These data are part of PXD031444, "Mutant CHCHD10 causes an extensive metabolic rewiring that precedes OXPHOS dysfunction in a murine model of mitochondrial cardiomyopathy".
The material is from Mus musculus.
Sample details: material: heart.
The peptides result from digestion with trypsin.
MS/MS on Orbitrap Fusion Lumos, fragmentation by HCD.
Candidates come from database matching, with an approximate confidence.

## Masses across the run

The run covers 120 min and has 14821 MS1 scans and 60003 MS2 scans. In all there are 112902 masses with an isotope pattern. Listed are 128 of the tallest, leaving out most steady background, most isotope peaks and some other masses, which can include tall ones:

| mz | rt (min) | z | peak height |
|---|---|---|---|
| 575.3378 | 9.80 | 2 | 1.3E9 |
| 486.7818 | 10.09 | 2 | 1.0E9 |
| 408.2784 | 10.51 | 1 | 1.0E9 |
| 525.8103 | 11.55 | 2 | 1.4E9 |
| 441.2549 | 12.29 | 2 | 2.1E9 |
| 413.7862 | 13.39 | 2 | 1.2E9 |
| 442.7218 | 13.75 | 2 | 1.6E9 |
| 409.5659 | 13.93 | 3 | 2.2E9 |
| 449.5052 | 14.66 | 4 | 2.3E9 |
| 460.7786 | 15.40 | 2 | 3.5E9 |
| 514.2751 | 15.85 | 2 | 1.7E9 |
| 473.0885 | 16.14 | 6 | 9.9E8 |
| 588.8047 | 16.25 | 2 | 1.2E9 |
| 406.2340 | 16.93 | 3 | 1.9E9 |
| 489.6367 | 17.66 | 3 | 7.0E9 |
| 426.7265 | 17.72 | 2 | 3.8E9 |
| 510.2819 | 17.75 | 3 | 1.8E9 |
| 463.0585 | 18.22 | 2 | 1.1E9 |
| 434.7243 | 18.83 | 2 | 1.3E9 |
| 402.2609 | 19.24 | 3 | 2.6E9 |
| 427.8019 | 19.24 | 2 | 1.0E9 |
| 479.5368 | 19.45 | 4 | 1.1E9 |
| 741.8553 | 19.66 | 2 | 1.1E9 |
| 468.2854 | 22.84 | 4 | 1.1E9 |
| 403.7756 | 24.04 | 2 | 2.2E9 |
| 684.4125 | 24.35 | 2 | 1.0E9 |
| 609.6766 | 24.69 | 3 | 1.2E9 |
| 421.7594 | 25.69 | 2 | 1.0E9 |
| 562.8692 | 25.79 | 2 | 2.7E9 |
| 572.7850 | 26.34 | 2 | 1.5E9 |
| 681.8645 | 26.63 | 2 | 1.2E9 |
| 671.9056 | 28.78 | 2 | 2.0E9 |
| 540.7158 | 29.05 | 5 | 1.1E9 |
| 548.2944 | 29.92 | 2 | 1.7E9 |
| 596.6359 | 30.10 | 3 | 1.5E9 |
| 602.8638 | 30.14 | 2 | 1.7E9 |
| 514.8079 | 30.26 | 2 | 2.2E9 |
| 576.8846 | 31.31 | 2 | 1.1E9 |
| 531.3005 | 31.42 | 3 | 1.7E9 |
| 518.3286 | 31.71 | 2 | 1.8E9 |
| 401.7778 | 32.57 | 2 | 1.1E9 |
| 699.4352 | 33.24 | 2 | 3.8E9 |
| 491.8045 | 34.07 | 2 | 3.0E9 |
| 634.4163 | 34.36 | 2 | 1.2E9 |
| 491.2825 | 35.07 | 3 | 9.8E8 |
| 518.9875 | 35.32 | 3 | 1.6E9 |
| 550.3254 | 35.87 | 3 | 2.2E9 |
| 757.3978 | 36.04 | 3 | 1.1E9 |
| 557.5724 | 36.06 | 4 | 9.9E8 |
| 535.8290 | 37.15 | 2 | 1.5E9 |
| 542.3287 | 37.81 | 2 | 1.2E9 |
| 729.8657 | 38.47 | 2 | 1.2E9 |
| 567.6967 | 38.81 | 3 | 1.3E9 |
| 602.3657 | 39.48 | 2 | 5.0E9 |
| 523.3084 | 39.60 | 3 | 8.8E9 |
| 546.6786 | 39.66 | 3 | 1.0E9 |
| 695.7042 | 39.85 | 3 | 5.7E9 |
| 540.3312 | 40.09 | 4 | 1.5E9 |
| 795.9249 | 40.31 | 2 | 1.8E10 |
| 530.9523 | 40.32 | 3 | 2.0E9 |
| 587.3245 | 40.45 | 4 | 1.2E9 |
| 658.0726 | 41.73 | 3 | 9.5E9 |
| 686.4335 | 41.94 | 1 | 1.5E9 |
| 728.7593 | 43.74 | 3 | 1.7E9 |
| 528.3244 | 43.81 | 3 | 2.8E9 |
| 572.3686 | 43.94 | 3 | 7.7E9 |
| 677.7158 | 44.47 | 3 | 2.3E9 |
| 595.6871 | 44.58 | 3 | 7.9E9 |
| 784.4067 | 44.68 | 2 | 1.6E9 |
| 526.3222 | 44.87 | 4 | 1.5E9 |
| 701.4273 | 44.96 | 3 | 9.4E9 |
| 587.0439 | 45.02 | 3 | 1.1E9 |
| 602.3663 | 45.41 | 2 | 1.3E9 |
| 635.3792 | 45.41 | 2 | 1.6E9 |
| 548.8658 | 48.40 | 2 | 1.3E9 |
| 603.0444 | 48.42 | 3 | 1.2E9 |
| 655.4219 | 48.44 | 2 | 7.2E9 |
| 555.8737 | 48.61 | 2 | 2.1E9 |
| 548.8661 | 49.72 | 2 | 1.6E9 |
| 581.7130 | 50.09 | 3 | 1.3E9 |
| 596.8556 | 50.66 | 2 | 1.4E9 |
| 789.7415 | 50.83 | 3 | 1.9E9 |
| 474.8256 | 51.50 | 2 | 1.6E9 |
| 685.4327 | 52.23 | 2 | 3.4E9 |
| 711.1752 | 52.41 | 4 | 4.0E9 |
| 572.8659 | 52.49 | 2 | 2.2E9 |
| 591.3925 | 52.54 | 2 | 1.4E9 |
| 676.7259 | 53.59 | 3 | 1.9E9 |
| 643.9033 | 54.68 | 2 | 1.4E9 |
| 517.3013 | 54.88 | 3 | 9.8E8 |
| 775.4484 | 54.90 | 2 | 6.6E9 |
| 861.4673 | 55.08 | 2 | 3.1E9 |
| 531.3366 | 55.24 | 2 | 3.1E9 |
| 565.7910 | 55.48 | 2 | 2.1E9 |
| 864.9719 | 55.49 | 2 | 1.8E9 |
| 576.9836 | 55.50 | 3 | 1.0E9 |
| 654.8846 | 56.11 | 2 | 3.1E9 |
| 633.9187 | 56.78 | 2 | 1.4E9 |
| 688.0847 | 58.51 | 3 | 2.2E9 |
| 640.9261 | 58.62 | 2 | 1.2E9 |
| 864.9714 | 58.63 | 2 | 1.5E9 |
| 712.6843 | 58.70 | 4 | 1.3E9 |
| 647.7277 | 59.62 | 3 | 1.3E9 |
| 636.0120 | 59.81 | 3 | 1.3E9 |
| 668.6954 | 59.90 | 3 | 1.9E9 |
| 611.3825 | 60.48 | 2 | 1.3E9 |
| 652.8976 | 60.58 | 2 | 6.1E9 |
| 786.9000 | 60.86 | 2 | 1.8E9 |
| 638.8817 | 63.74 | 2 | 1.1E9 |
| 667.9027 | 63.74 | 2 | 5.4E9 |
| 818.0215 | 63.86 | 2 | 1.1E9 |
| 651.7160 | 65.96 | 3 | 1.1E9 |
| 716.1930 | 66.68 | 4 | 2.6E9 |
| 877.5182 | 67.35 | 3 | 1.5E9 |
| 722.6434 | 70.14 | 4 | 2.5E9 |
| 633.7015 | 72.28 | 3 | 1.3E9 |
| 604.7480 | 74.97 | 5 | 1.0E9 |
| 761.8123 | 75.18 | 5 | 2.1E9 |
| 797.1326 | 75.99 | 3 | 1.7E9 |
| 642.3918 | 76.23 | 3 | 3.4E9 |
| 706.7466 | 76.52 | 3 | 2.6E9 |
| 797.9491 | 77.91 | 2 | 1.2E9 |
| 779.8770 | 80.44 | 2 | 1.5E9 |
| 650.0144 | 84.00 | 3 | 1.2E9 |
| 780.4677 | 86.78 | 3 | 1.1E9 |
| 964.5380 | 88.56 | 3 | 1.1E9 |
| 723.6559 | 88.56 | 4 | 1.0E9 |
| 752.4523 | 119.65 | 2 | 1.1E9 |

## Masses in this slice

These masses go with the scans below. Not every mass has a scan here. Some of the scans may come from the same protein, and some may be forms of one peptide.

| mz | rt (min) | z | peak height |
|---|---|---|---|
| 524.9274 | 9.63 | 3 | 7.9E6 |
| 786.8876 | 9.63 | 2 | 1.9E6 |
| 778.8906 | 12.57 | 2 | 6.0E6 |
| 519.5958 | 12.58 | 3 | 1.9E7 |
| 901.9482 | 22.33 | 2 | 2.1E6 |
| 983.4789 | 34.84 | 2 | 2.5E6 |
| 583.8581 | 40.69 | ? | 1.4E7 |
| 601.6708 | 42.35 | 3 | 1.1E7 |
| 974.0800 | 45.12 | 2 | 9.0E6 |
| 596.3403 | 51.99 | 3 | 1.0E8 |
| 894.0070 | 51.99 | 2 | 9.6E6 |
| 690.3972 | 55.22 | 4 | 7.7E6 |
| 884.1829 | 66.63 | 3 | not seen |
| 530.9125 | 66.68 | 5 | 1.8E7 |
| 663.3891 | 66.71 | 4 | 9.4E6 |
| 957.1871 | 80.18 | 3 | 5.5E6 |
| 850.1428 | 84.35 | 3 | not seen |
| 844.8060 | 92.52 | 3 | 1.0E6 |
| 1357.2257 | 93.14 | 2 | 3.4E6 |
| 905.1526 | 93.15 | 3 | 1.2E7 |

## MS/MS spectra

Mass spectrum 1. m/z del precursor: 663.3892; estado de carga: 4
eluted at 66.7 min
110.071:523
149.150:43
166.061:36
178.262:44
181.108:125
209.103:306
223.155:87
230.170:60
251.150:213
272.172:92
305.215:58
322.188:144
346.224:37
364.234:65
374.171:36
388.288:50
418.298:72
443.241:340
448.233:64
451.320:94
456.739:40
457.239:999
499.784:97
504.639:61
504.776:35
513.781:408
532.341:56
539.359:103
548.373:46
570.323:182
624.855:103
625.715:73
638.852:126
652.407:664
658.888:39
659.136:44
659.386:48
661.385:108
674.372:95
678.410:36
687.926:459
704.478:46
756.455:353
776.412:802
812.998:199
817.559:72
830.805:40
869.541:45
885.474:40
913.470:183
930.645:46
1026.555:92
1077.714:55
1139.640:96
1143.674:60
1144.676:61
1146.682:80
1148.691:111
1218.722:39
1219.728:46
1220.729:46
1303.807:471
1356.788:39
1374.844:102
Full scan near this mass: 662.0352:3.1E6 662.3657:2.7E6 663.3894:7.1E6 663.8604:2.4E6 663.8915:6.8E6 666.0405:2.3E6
Rank 1: (+304.21)-LNEDHLLHAPEFIIK(+304.21)PR (prob. 99%)
Protein: Myomesin-1 (Myom1, Q62234)
Peaks accounted for: y2 (272.17), y3 (704.48), y4 (817.56), y5 (930.65), y6 (1077.71), y6(2+) (539.36), y8 (1303.81), y8(2+) (652.41), y9 (1374.84), y9(2+) (687.93), y10(2+) (756.46), y10(3+) (504.64), y11(2+) (813.00), y12(2+) (869.54), y13(3+) (625.72), b1 (418.30), b2 (532.34), b3 (661.39), b4 (776.41), b5 (913.47), b5(2+) (457.24), b6 (1026.56), b6(2+) (513.78), b7 (1139.64), b7(2+) (570.32), b8(2+) (638.85), b9(2+) (674.37), b5-H2O(2+) (448.23), b6-H2O(2+) (504.78), a5 (885.47), prec-H2O(4+) (658.89), prec-NH3(4+) (659.14), int HA-CO (181.11), int HA (209.10), int HL-CO (223.16), int HL (251.15), int LHA (322.19), int HLL (364.23), int PEF (374.17), immonium H (110.07), intact tag (305.22), prec-NH3(4+) isotope (659.39)

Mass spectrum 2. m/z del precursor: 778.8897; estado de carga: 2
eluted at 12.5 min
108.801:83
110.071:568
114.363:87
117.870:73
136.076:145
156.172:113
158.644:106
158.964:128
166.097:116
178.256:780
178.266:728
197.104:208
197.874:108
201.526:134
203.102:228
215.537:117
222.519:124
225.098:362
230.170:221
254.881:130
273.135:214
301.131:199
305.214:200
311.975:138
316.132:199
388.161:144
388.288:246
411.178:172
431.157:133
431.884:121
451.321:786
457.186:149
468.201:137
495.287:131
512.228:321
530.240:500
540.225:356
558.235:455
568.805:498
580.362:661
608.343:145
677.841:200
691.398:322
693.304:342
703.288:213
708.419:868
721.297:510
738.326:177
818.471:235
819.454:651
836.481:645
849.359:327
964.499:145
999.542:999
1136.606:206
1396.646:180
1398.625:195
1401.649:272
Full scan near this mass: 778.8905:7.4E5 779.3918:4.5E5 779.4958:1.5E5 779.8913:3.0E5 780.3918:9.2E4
Rank 1: TTMSHYQQEK(+304.21) (prob. 99%)
Protein: Myomesin-1 (Myom1, Q62234)
Peaks accounted for: y1 (451.32), y2 (580.36), y3 (708.42), y4 (836.48), y5 (999.54), y6 (1136.61), y6(2+) (568.81), y8(2+) (677.84), b2 (203.10), b5 (558.24), b6 (721.30), b7 (849.36), y3-NH3 (691.40), y4-H2O (818.47), y4-NH3 (819.45), b3-H2O (316.13), b5-H2O (540.23), b6-H2O (703.29), a5 (530.24), a6 (693.30), int SH-CO (197.10), int SH (225.10), int HY-CO (273.14), int HY (301.13), int SHY (388.16), int TMSH (457.19), immonium H (110.07), immonium Y (136.08), intact tag (305.21)

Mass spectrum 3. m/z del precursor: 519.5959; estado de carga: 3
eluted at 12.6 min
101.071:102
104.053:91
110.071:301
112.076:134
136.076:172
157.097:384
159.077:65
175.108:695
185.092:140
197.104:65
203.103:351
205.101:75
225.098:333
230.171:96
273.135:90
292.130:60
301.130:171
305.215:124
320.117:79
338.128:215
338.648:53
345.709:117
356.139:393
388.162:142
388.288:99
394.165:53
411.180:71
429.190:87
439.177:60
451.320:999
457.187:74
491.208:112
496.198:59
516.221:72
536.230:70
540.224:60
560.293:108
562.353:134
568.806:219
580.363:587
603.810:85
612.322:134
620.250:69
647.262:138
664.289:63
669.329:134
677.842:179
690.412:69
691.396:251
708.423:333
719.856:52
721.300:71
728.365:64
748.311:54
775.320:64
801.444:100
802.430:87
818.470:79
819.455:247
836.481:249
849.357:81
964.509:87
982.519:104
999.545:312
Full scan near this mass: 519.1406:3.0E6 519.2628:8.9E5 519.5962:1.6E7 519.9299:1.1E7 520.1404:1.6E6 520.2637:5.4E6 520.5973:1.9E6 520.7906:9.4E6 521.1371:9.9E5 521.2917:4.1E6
The same neutral mass as scan 2, in a different charge state and at about the same time. Recurring here: that scan's b7, y1, y2, y3, y4, y5, y6(2+) and y8(2+).
Rank 1: TTMSHYQQEK(+304.21) (prob. 99%)
Protein: Myomesin-1 (Myom1, Q62234)
Peaks accounted for: y1 (451.32), y2 (580.36), y3 (708.42), y4 (836.48), y5 (999.55), y6(2+) (568.81), y7(2+) (612.32), y8(2+) (677.84), y9(2+) (728.37), b2 (203.10), b6 (721.30), b7 (849.36), y2-H2O (562.35), y3-H2O (690.41), y3-NH3 (691.40), y3-H2O(2+) (345.71), y4-H2O (818.47), y4-NH3 (819.46), y5-NH3 (982.52), y6-NH3(2+) (560.29), y7-NH3(2+) (603.81), y8-NH3(2+) (669.33), y9-NH3(2+) (719.86), b2-H2O (185.09), b5-H2O (540.22), a2 (175.11), int SH-CO (197.10), int SH (225.10), int HY-CO (273.14), int YQ (292.13), int HY (301.13), int MSH-H2O (338.13), int MSH (356.14), int SHY (388.16), int HYQ (429.19), int TMSH (457.19), int SHYQ (516.22), immonium Q (101.07), immonium M (104.05), immonium H (110.07), immonium Y (136.08), intact tag (305.22)

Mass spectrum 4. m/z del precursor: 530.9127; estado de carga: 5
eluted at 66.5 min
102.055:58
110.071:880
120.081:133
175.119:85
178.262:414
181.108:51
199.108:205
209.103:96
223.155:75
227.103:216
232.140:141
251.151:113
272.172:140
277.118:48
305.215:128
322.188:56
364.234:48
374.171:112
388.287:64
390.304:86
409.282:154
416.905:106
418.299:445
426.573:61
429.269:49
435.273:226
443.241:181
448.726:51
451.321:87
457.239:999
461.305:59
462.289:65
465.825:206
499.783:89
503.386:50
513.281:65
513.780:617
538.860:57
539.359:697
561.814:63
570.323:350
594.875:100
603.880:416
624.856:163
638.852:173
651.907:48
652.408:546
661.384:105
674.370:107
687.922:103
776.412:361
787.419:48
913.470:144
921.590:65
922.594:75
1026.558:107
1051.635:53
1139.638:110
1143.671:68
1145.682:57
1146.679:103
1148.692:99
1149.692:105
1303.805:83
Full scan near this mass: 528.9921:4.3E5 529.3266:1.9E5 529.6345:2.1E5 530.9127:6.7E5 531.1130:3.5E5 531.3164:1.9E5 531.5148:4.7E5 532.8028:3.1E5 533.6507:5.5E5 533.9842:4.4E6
The same neutral mass as scan 1, in a different charge state and at about the same time. Recurring here: scan 1's b7(2+), b8(2+), b9(2+), y2, y6(2+), y8, y8(2+) and y9(2+).
Rank 1: (+304.21)-LNEDHLLHAPEFIIK(+304.21)PR (prob. 99%)
Protein: Myomesin-1 (Myom1, Q62234)
Peaks accounted for: y1 (175.12), y2 (272.17), y4(2+) (409.28), y5(2+) (465.83), y6(2+) (539.36), y7(2+) (603.88), y8 (1303.81), y8(2+) (652.41), y8(3+) (435.27), y9(2+) (687.92), b1 (418.30), b3 (661.38), b4 (776.41), b5 (913.47), b5(2+) (457.24), b6 (1026.56), b6(2+) (513.78), b7 (1139.64), b7(2+) (570.32), b8(2+) (638.85), b9(2+) (674.37), b11(2+) (787.42), y7-H2O(2+) (594.88), b5-NH3(2+) (448.73), b7-NH3(2+) (561.81), a1 (390.30), int HA-CO (181.11), int PE-CO (199.11), int HA (209.10), int HL-CO (223.16), int PE (227.10), int HL (251.15), int EF (277.12), int LHA (322.19), int HLL (364.23), int PEF (374.17), immonium E (102.06), immonium H (110.07), immonium F (120.08), intact tag (305.22)

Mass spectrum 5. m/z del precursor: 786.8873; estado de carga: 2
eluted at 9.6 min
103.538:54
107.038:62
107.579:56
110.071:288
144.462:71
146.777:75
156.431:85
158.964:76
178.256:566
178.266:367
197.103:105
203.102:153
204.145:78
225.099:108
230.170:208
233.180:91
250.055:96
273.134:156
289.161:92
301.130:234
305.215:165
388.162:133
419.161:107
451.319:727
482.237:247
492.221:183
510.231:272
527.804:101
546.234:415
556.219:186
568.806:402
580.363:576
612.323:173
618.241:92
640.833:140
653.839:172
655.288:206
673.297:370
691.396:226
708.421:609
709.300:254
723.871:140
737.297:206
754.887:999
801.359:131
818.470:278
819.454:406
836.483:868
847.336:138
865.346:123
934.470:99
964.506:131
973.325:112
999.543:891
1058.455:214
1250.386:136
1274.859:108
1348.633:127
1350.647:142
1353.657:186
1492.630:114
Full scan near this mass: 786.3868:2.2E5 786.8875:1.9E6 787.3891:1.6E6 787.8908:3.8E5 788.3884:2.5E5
Compared with scan 3, the neutral mass is about 15.99 Da heavier. Recurring here: scan 3's b2, y1, y2, y3, y4, y5, y6(2+) and y7(2+). Shifted by that mass: scan 3's b6 to 737.30, b7 to 865.35.
Rank 1: TTM(+15.99)SHYQQEK(+304.21) (prob. 99%)
Protein: Myomesin-1 (Myom1, Q62234)
Peaks accounted for: y1 (451.32), y2 (580.36), y3 (708.42), y4 (836.48), y5 (999.54), y6(2+) (568.81), y7(2+) (612.32), b2 (203.10), b6 (737.30), b7 (865.35), y3-NH3 (691.40), y4-H2O (818.47), y4-NH3 (819.45), b4-H2O (419.16), b5-CH4SO (510.23), b5-H2O (556.22), b6-CH4SO (673.30), b7-H2O (847.34), b9-CH4SO (1058.46), a6 (709.30), prec-CH4SO(2+) (754.89), int SH-CO (197.10), int SH (225.10), int HY-CO (273.13), int HY (301.13), int SHY (388.16), immonium H (110.07), intact tag (305.22)

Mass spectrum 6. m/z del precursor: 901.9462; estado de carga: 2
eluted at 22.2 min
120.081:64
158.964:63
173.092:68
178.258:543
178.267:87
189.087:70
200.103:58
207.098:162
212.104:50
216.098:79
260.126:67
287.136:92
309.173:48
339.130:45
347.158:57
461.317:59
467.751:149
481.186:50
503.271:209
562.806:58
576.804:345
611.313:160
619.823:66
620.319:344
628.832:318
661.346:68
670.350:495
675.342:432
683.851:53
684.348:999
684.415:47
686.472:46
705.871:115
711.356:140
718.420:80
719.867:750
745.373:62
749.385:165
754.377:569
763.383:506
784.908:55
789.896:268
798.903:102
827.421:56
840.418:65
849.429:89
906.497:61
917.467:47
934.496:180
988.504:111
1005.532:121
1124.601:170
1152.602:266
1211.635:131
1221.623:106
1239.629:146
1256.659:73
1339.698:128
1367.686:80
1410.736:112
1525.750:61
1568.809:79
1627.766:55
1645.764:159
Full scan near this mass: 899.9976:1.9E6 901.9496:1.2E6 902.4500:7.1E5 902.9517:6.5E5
Rank 1: (+304.21)-RQESEAFSQASATS (prob. 99%)
Protein: Myomesin-1 (Myom1, Q62234)
Peaks accounted for: y2 (207.10), b1 (461.32), b3 (718.42), b5 (934.50), b6 (1005.53), b7 (1152.60), b7(2+) (576.80), b8 (1239.63), b8(2+) (620.32), b9 (1367.69), b9(2+) (684.35), b10(2+) (719.87), b11 (1525.75), b11(2+) (763.38), b12(2+) (798.90), b13(2+) (849.43), y2-H2O (189.09), y3-H2O (260.13), y4-H2O (347.16), b5-NH3 (917.47), b6-NH3 (988.50), b8-H2O (1221.62), b8-H2O(2+) (611.31), b9-H2O(2+) (675.34), b10-NH3(2+) (711.36), b11-H2O(2+) (754.38), b12-H2O(2+) (789.90), b13-H2O(2+) (840.42), a5 (906.50), a7 (1124.60), a8 (1211.64), a9 (1339.70), int AT (173.09), int QA (200.10), int SQ (216.10), int SQA (287.14), immonium F (120.08)

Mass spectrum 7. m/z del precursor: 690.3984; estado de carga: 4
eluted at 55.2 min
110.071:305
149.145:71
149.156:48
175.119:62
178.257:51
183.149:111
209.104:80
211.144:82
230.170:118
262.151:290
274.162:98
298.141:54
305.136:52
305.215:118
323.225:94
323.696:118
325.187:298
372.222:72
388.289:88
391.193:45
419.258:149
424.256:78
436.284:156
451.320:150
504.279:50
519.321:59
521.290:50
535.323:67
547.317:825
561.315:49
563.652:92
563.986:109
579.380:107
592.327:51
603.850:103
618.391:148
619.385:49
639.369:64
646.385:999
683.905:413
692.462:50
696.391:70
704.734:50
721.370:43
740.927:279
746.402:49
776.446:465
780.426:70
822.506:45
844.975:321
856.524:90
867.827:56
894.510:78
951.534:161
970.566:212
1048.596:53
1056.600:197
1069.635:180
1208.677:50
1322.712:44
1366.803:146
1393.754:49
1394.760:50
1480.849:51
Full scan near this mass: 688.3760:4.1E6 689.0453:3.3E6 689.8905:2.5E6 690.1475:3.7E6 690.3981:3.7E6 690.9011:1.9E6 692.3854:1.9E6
Rank 1: (+304.21)-NQVPINVHANPGK(+304.21)YIIESR with an M+1 precursor (prob. 99%)
Protein: Myomesin-1 (Myom1, Q62234)
Peaks accounted for: y1 (175.12), y2 (262.15), y3 (391.19), y4 (504.28), y6 (780.43), y9 (1366.80), y9(2+) (683.91), y10 (1480.85), y10(2+) (740.93), y11(2+) (776.45), y12(2+) (844.98), y12(3+) (563.65), y13(2+) (894.51), y14(2+) (951.53), y16(2+) (1056.60), y16(3+) (704.73), b1 (419.26), b2 (547.32), b3 (646.39), b5 (856.52), b6 (970.57), b7 (1069.64), b8(2+) (603.85), b9(2+) (639.37), b10(2+) (696.39), a2 (519.32), a3 (618.39), int PI-CO (183.15), int HA (209.10), int PI (211.14), int QVP (325.19), int VPIN (424.26), int PINVH (561.32), immonium H (110.07), intact tag (305.22), y12(3+) isotope (563.99)

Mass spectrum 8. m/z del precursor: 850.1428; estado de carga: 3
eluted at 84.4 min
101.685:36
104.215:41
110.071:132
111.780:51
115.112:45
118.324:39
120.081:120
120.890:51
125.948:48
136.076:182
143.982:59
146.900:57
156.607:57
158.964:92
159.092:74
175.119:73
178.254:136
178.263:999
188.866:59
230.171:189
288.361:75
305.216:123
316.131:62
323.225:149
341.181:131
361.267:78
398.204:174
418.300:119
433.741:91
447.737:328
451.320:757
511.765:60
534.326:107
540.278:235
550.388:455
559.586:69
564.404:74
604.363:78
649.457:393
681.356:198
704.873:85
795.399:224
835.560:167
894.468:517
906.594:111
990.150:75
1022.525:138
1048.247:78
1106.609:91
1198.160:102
Rank 1: (+304.21)-ASAM(+15.99)NVQGELSAYASVVVK(+304.21) (prob. 90%)
Protein: Myomesin-1 (Myom1, Q62234)
Peaks accounted for: y1 (451.32), y2 (550.39), y3 (649.46), y5 (835.56), y6 (906.59), b3 (534.33), b4 (681.36), b5 (795.40), b6 (894.47), b7 (1022.53), immonium Y (136.08), intact tag (305.22)

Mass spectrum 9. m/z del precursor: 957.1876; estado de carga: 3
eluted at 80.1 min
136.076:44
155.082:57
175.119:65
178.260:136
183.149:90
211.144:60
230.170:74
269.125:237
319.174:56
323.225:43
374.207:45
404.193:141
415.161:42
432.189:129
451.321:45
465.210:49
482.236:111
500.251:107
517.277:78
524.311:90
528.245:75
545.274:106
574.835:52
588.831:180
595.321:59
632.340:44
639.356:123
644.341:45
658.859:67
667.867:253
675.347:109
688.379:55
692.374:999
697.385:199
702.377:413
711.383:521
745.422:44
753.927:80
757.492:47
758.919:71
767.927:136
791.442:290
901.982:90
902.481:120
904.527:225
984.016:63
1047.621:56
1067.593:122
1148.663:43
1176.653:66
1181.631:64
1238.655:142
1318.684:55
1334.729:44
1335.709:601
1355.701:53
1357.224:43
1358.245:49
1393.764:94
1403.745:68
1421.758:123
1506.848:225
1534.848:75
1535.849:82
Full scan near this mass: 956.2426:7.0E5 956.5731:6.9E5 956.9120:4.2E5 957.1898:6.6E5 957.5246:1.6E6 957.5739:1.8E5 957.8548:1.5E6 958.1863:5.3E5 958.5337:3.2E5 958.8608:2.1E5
Rank 1: (+304.21)-RSLLSGEETGSLPGNYLVPIYSGR (prob. 99%)
Protein: Myomesin-1 (Myom1, Q62234)
Peaks accounted for: y1 (175.12), y3 (319.17), y4 (482.24), y5 (595.32), y6 (692.37), y7 (791.44), y8 (904.53), y9 (1067.59), y10 (1181.63), y11 (1238.66), y12 (1335.71), b7 (1047.62), b7(2+) (524.31), b8 (1176.65), b8(2+) (588.83), b9(2+) (639.36), b10 (1334.73), b10(2+) (667.87), b11 (1421.76), b11(2+) (711.38), b12 (1534.85), b12(2+) (767.93), b15(2+) (901.98), y4-NH3 (465.21), y6-NH3 (675.35), y12-NH3 (1318.68), b4-NH3 (757.49), b10-H2O(2+) (658.86), b11-H2O (1403.75), b11-H2O(2+) (702.38), b12-H2O(2+) (758.92), a8 (1148.66), a11 (1393.76), a12 (1506.85), int PG (155.08), int LP-CO (183.15), int LP (211.14), int PGN (269.13), int PIY (374.21), int PGNY (432.19), int PGNYL (545.27), int PGNYLV (644.34), immonium Y (136.08), b15(2+) isotope (902.48), b12 isotope (1535.85)

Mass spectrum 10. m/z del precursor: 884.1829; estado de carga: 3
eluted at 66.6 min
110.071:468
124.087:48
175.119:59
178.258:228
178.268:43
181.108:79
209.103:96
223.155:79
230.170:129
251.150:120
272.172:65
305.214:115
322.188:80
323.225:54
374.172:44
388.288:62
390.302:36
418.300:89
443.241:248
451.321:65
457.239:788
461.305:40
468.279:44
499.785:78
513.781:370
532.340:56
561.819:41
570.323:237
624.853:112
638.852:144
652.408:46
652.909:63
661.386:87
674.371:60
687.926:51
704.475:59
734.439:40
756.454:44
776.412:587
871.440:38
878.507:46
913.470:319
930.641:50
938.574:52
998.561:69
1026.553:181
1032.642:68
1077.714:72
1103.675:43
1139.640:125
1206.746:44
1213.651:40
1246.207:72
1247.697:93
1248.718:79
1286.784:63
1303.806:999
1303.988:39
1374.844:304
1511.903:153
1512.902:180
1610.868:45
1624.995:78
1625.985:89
Same neutral mass as scan 4, in a different charge state and at about the same time. Recurring here: that scan's b7(2+), b8(2+), b9(2+), y1, y2, y8, y8(2+) and y9(2+).
Rank 1: (+304.21)-LNEDHLLHAPEFIIK(+304.21)PR (prob. 99%)
Protein: Myomesin-1 (Myom1, Q62234)
Peaks accounted for: y1 (175.12), y2 (272.17), y3 (704.48), y5 (930.64), y6 (1077.71), y7 (1206.75), y8 (1303.81), y8(2+) (652.41), y9 (1374.84), y9(2+) (687.93), y10 (1511.90), y10(2+) (756.45), y11 (1625.00), b1 (418.30), b2 (532.34), b3 (661.39), b4 (776.41), b5 (913.47), b5(2+) (457.24), b6 (1026.55), b6(2+) (513.78), b7 (1139.64), b7(2+) (570.32), b8(2+) (638.85), b9(2+) (674.37), y8-NH3 (1286.78), a1 (390.30), a6 (998.56), prec-NH3(3+) (878.51), int HA-CO (181.11), int HA (209.10), int HL-CO (223.16), int HL (251.15), int LHA (322.19), int PEF (374.17), int PEFIIK(+304.21) (1032.64), immonium H (110.07), intact tag (305.21), y8(2+) isotope (652.91), y10 isotope (1512.90), y11 isotope (1625.99)

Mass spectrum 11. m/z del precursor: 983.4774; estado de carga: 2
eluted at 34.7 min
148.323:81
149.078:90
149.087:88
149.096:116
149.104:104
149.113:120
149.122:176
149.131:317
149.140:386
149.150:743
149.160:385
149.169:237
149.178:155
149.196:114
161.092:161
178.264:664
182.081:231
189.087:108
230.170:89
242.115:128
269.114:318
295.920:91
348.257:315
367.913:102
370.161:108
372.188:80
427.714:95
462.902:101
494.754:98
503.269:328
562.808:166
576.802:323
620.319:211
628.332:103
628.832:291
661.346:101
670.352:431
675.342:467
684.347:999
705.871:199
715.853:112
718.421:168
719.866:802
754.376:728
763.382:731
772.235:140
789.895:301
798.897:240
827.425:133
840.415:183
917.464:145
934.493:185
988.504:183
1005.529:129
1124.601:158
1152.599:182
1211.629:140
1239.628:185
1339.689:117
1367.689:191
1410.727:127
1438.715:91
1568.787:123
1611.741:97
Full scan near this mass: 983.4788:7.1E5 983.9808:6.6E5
Compared with scan 6, this peptide measures about 163.06 Da heavier. Shared peaks include scan 6's b7(2+), b8, b8(2+), b9, b9(2+), b10(2+), b11(2+) and b12(2+). Moved by the same mass: that scan's y2 to 370.16 (y3 here).
Rank 1: (+304.21)-RQESEAFSQASATSY (prob. 99%)
Protein: Myomesin-1 (Myom1, Q62234)
Peaks accounted for: y1 (182.08), y2 (269.11), y3 (370.16), b3 (718.42), b5 (934.49), b6 (1005.53), b7 (1152.60), b7(2+) (576.80), b8 (1239.63), b8(2+) (620.32), b9 (1367.69), b9(2+) (684.35), b10 (1438.72), b10(2+) (719.87), b11(2+) (763.38), b12(2+) (798.90), b5-NH3 (917.46), b6-NH3 (988.50), b9-H2O(2+) (675.34), b11-H2O(2+) (754.38), b12-H2O(2+) (789.90), b13-H2O(2+) (840.42), a7 (1124.60), a8 (1211.63), a9 (1339.69), a10 (1410.73), int TS-CO (161.09), int TS (189.09)

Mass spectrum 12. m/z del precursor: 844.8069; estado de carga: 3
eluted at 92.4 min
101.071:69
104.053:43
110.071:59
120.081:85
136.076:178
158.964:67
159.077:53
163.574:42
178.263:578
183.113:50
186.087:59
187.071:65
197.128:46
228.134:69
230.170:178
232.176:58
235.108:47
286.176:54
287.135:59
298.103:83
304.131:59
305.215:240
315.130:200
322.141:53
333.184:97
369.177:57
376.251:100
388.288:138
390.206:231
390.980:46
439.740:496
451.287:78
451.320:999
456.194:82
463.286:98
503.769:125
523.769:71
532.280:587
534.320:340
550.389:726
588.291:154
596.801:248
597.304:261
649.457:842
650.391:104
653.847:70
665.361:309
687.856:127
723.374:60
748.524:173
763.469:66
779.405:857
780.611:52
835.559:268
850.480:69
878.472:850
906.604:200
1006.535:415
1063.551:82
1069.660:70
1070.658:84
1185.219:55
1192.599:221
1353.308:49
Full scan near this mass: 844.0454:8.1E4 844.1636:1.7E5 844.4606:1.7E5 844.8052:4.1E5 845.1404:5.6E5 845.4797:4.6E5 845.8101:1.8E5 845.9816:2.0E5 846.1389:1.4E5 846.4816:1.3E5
Against scan 8, the neutral mass is about 16.01 Da lighter. The peaks in common include scan 8's b3, y1, y2, y3, y5 and y6. Shifted by that mass: that scan's b4 to 665.36, b5 to 779.41, b6 to 878.47, b7 to 1006.54.
Rank 1: (+304.21)-ASAMNVQGELSAYASVVVK(+304.21) (prob. 99%)
Protein: Myomesin-1 (Myom1, Q62234)
Peaks accounted for: y1 (451.32), y2 (550.39), y3 (649.46), y4 (748.52), y5 (835.56), y6 (906.60), y7 (1069.66), b1 (376.25), b2 (463.29), b3 (534.32), b4 (665.36), b5 (779.41), b6 (878.47), b7 (1006.54), b8 (1063.55), b9 (1192.60), a6 (850.48), int SA (159.08), int QG (186.09), int GE (187.07), int VQ (228.13), int AY (235.11), int SVV (286.18), int SAY-H2O (304.13), int QGE (315.13), int SAY (322.14), immonium Q (101.07), immonium M (104.05), immonium Y (136.08), intact tag (305.22), y7 isotope (1070.66)

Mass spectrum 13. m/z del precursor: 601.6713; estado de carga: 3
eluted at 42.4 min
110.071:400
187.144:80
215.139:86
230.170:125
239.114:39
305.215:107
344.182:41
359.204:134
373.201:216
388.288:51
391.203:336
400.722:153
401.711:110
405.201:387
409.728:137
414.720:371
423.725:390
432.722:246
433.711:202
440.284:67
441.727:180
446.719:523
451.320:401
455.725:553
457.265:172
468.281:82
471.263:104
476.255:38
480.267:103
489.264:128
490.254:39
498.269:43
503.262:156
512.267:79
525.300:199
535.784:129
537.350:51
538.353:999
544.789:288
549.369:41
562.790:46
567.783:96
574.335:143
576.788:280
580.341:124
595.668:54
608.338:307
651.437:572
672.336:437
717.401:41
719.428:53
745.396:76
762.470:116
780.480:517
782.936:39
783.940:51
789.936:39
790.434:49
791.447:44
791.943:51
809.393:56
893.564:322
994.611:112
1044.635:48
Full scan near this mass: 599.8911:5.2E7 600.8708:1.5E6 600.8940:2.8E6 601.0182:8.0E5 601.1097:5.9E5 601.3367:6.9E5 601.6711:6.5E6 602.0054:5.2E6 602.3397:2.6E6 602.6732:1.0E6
Rank 1: (+304.21)-YGM(+15.99)HTLEISK(+304.21) (prob. 99%)
Protein: Myomesin-1 (Myom1, Q62234)
Peaks accounted for: y1 (451.32), y2 (538.35), y3 (651.44), y4 (780.48), y5 (893.56), y6 (994.61), b1 (468.28), b2 (525.30), b3 (672.34), b4 (809.39), b4(2+) (405.20), b5(2+) (455.73), b6(2+) (512.27), b7(2+) (576.79), y4-H2O (762.47), b3-CH4SO (608.34), b4-CH4SO (745.40), b5-H2O(2+) (446.72), b6-H2O(2+) (503.26), b7-H2O(2+) (567.78), a1 (440.28), prec-CH4SO(3+) (580.34), prec-H2O(3+) (595.67), int TL-CO (187.14), int TL (215.14), int HT (239.11), int TLE (344.18), int TLEI (457.27), immonium H (110.07), intact tag (305.22)

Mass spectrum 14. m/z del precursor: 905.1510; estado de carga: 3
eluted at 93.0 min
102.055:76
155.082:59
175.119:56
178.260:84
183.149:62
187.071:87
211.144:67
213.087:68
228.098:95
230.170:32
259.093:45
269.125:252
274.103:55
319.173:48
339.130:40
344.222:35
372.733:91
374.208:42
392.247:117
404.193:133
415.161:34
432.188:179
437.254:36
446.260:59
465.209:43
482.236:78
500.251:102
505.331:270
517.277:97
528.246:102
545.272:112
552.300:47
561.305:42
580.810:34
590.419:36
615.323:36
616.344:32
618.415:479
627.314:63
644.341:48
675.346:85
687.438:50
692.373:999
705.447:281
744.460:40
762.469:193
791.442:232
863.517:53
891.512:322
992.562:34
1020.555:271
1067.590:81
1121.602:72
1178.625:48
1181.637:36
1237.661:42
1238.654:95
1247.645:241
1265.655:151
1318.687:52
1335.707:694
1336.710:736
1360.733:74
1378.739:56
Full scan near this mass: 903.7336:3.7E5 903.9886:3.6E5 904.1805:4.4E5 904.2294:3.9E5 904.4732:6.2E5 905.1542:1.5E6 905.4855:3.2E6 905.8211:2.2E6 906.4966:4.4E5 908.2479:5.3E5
Compared with scan 9, the neutral mass is about 156.11 Da lighter. The peaks in common include that scan's y3, y4, y6, y7, y9, y10, y11 and y12. Shifted by that mass: that scan's b7 to 891.51 (b6 here), b8 to 1020.56 (b7 here), b10 to 1178.63 (b9 here), b11 to 1265.66 (b10 here), b12 to 1378.74 (b11 here).
Rank 1: (+304.21)-SLLSGEETGSLPGNYLVPIYSGR (prob. 99%)
Protein: Myomesin-1 (Myom1, Q62234)
Peaks accounted for: y1 (175.12), y3 (319.17), y4 (482.24), y6 (692.37), y7 (791.44), y9 (1067.59), y10 (1181.64), y11 (1238.65), y12 (1335.71), b1 (392.25), b2 (505.33), b3 (618.42), b4 (705.45), b5 (762.47), b6 (891.51), b7 (1020.56), b8 (1121.60), b9 (1178.63), b10 (1265.66), b11 (1378.74), y4-NH3 (465.21), y6-NH3 (675.35), y12-NH3 (1318.69), b4-H2O (687.44), b5-H2O (744.46), b10-H2O (1247.65), b11-H2O (1360.73), a3 (590.42), a6 (863.52), a7 (992.56), a10 (1237.66), int PG (155.08), int LP-CO (183.15), int GE (187.07), int LP (211.14), int EE (259.09), int PGN (269.13), int SGE (274.10), int PIY (374.21), int PGNY (432.19), int PGNYL (545.27), int PGNYLV (644.34), immonium E (102.06), y12 isotope (1336.71)

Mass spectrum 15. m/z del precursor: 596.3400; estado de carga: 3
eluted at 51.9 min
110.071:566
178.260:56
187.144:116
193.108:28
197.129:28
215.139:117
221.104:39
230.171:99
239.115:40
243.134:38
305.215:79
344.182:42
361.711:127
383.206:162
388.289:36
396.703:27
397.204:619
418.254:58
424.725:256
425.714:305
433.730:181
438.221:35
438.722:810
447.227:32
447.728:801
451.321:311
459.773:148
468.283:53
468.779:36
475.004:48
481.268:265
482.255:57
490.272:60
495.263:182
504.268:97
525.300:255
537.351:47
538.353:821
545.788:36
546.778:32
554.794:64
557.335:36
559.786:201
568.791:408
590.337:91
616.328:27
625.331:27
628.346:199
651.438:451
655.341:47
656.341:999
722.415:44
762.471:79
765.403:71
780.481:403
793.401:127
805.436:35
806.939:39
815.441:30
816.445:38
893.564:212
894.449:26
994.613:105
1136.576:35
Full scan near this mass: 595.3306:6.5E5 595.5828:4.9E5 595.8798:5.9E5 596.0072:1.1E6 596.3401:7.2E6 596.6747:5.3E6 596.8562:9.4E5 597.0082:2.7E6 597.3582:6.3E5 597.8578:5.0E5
Against scan 13, this peptide measures about 15.99 Da lighter. Shared peaks include that scan's b1, b2, y1, y2, y3, y4, y5 and y6. Moved by the same mass, divided by the ion's charge: scan 13's b3 to 656.34, b4 to 793.40, b4(2+) to 397.20, b5(2+) to 447.73, b6(2+) to 504.27.
Rank 1: (+304.21)-YGMHTLEISK(+304.21) (prob. 99%)
Protein: Myomesin-1 (Myom1, Q62234)
Peaks accounted for: y1 (451.32), y2 (538.35), y3 (651.44), y4 (780.48), y5 (893.56), y6 (994.61), b1 (468.28), b2 (525.30), b3 (656.34), b4 (793.40), b4(2+) (397.20), b5 (894.45), b5(2+) (447.73), b6(2+) (504.27), b7 (1136.58), b7(2+) (568.79), b8(2+) (625.33), y4-H2O (762.47), y7-H2O(2+) (557.34), b5-H2O(2+) (438.72), b6-H2O(2+) (495.26), b7-H2O(2+) (559.79), b8-H2O(2+) (616.33), a3 (628.35), a4 (765.40), prec-H2O(3+) (590.34), int TL-CO (187.14), int TL-H2O (197.13), int TL (215.14), int HT-H2O (221.10), int HT (239.12), int LE (243.13), int TLE (344.18), immonium H (110.07), intact tag (305.22)

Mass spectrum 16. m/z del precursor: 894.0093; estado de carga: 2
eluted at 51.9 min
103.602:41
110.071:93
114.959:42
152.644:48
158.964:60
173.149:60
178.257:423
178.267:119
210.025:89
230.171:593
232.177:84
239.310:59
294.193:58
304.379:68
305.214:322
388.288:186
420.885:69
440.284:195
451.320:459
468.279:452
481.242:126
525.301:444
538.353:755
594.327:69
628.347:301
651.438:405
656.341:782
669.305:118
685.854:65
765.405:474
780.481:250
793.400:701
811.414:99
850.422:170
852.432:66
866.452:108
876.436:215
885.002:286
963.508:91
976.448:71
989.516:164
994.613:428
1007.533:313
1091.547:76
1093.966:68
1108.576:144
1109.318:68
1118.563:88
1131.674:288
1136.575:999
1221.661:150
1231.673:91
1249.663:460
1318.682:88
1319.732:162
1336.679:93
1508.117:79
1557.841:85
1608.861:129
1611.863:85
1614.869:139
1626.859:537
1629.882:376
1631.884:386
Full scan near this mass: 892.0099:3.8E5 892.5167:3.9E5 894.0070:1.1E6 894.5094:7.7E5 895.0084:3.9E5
The same neutral mass as scan 15, in a different charge state and at about the same time. Shared peaks include that scan's b3, b4, b7, y1, y2, y3, y4 and y6.
Rank 1: (+304.21)-YGMHTLEISK(+304.21) (prob. 99%)
Protein: Myomesin-1 (Myom1, Q62234)
Peaks accounted for: y1 (451.32), y2 (538.35), y3 (651.44), y4 (780.48), y6 (994.61), y7 (1131.67), y9 (1319.73), b1 (468.28), b2 (525.30), b3 (656.34), b4 (793.40), b6 (1007.53), b7 (1136.58), b8 (1249.66), b5-H2O (876.44), b6-H2O (989.52), b7-H2O (1118.56), b9-H2O (1318.68), a1 (440.28), a3 (628.35), a4 (765.41), a7 (1108.58), a8 (1221.66), prec-H2O(2+) (885.00), int HTLE (481.24), immonium H (110.07), intact tag (305.21)

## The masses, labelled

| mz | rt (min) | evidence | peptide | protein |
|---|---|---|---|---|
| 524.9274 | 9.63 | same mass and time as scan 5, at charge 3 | TTM(+15.99)SHYQQEK(+304.21) | Myom1 |
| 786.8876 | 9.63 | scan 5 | TTM(+15.99)SHYQQEK(+304.21) | Myom1 |
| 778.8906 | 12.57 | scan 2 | TTMSHYQQEK(+304.21) | Myom1 |
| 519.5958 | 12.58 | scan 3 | TTMSHYQQEK(+304.21) | Myom1 |
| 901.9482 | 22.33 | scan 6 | (+304.21)-RQESEAFSQASATS | Myom1 |
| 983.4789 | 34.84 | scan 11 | (+304.21)-RQESEAFSQASATSY | Myom1 |
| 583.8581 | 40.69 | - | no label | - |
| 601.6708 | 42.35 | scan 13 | (+304.21)-YGM(+15.99)HTLEISK(+304.21) | Myom1 |
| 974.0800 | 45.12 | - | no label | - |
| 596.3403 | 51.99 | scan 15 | (+304.21)-YGMHTLEISK(+304.21) | Myom1 |
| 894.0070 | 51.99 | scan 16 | (+304.21)-YGMHTLEISK(+304.21) | Myom1 |
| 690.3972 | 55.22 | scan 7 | (+304.21)-NQVPINVHANPGK(+304.21)YIIESR with an M+1 precursor | Myom1 |
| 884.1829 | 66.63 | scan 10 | (+304.21)-LNEDHLLHAPEFIIK(+304.21)PR | Myom1 |
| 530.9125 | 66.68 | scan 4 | (+304.21)-LNEDHLLHAPEFIIK(+304.21)PR | Myom1 |
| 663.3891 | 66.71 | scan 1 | (+304.21)-LNEDHLLHAPEFIIK(+304.21)PR | Myom1 |
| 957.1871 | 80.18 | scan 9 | (+304.21)-RSLLSGEETGSLPGNYLVPIYSGR | Myom1 |
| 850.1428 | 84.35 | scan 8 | (+304.21)-ASAM(+15.99)NVQGELSAYASVVVK(+304.21) | Myom1 |
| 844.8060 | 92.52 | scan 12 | (+304.21)-ASAMNVQGELSAYASVVVK(+304.21) | Myom1 |
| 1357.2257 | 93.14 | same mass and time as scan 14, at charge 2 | (+304.21)-SLLSGEETGSLPGNYLVPIYSGR | Myom1 |
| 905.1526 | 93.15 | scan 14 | (+304.21)-SLLSGEETGSLPGNYLVPIYSGR | Myom1 |

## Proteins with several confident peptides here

- Scans 1, 2, 3, 4, 5, 6, 7, 8, 9, 10, 11, 12, 13, 14, 15 and 16: 9 peptides of Myomesin-1 (Myom1, Q62234). These scans cover residues 24-33, 55-69, 132-155, 249-265, 294-322 and 333-351 of its 1667 residues.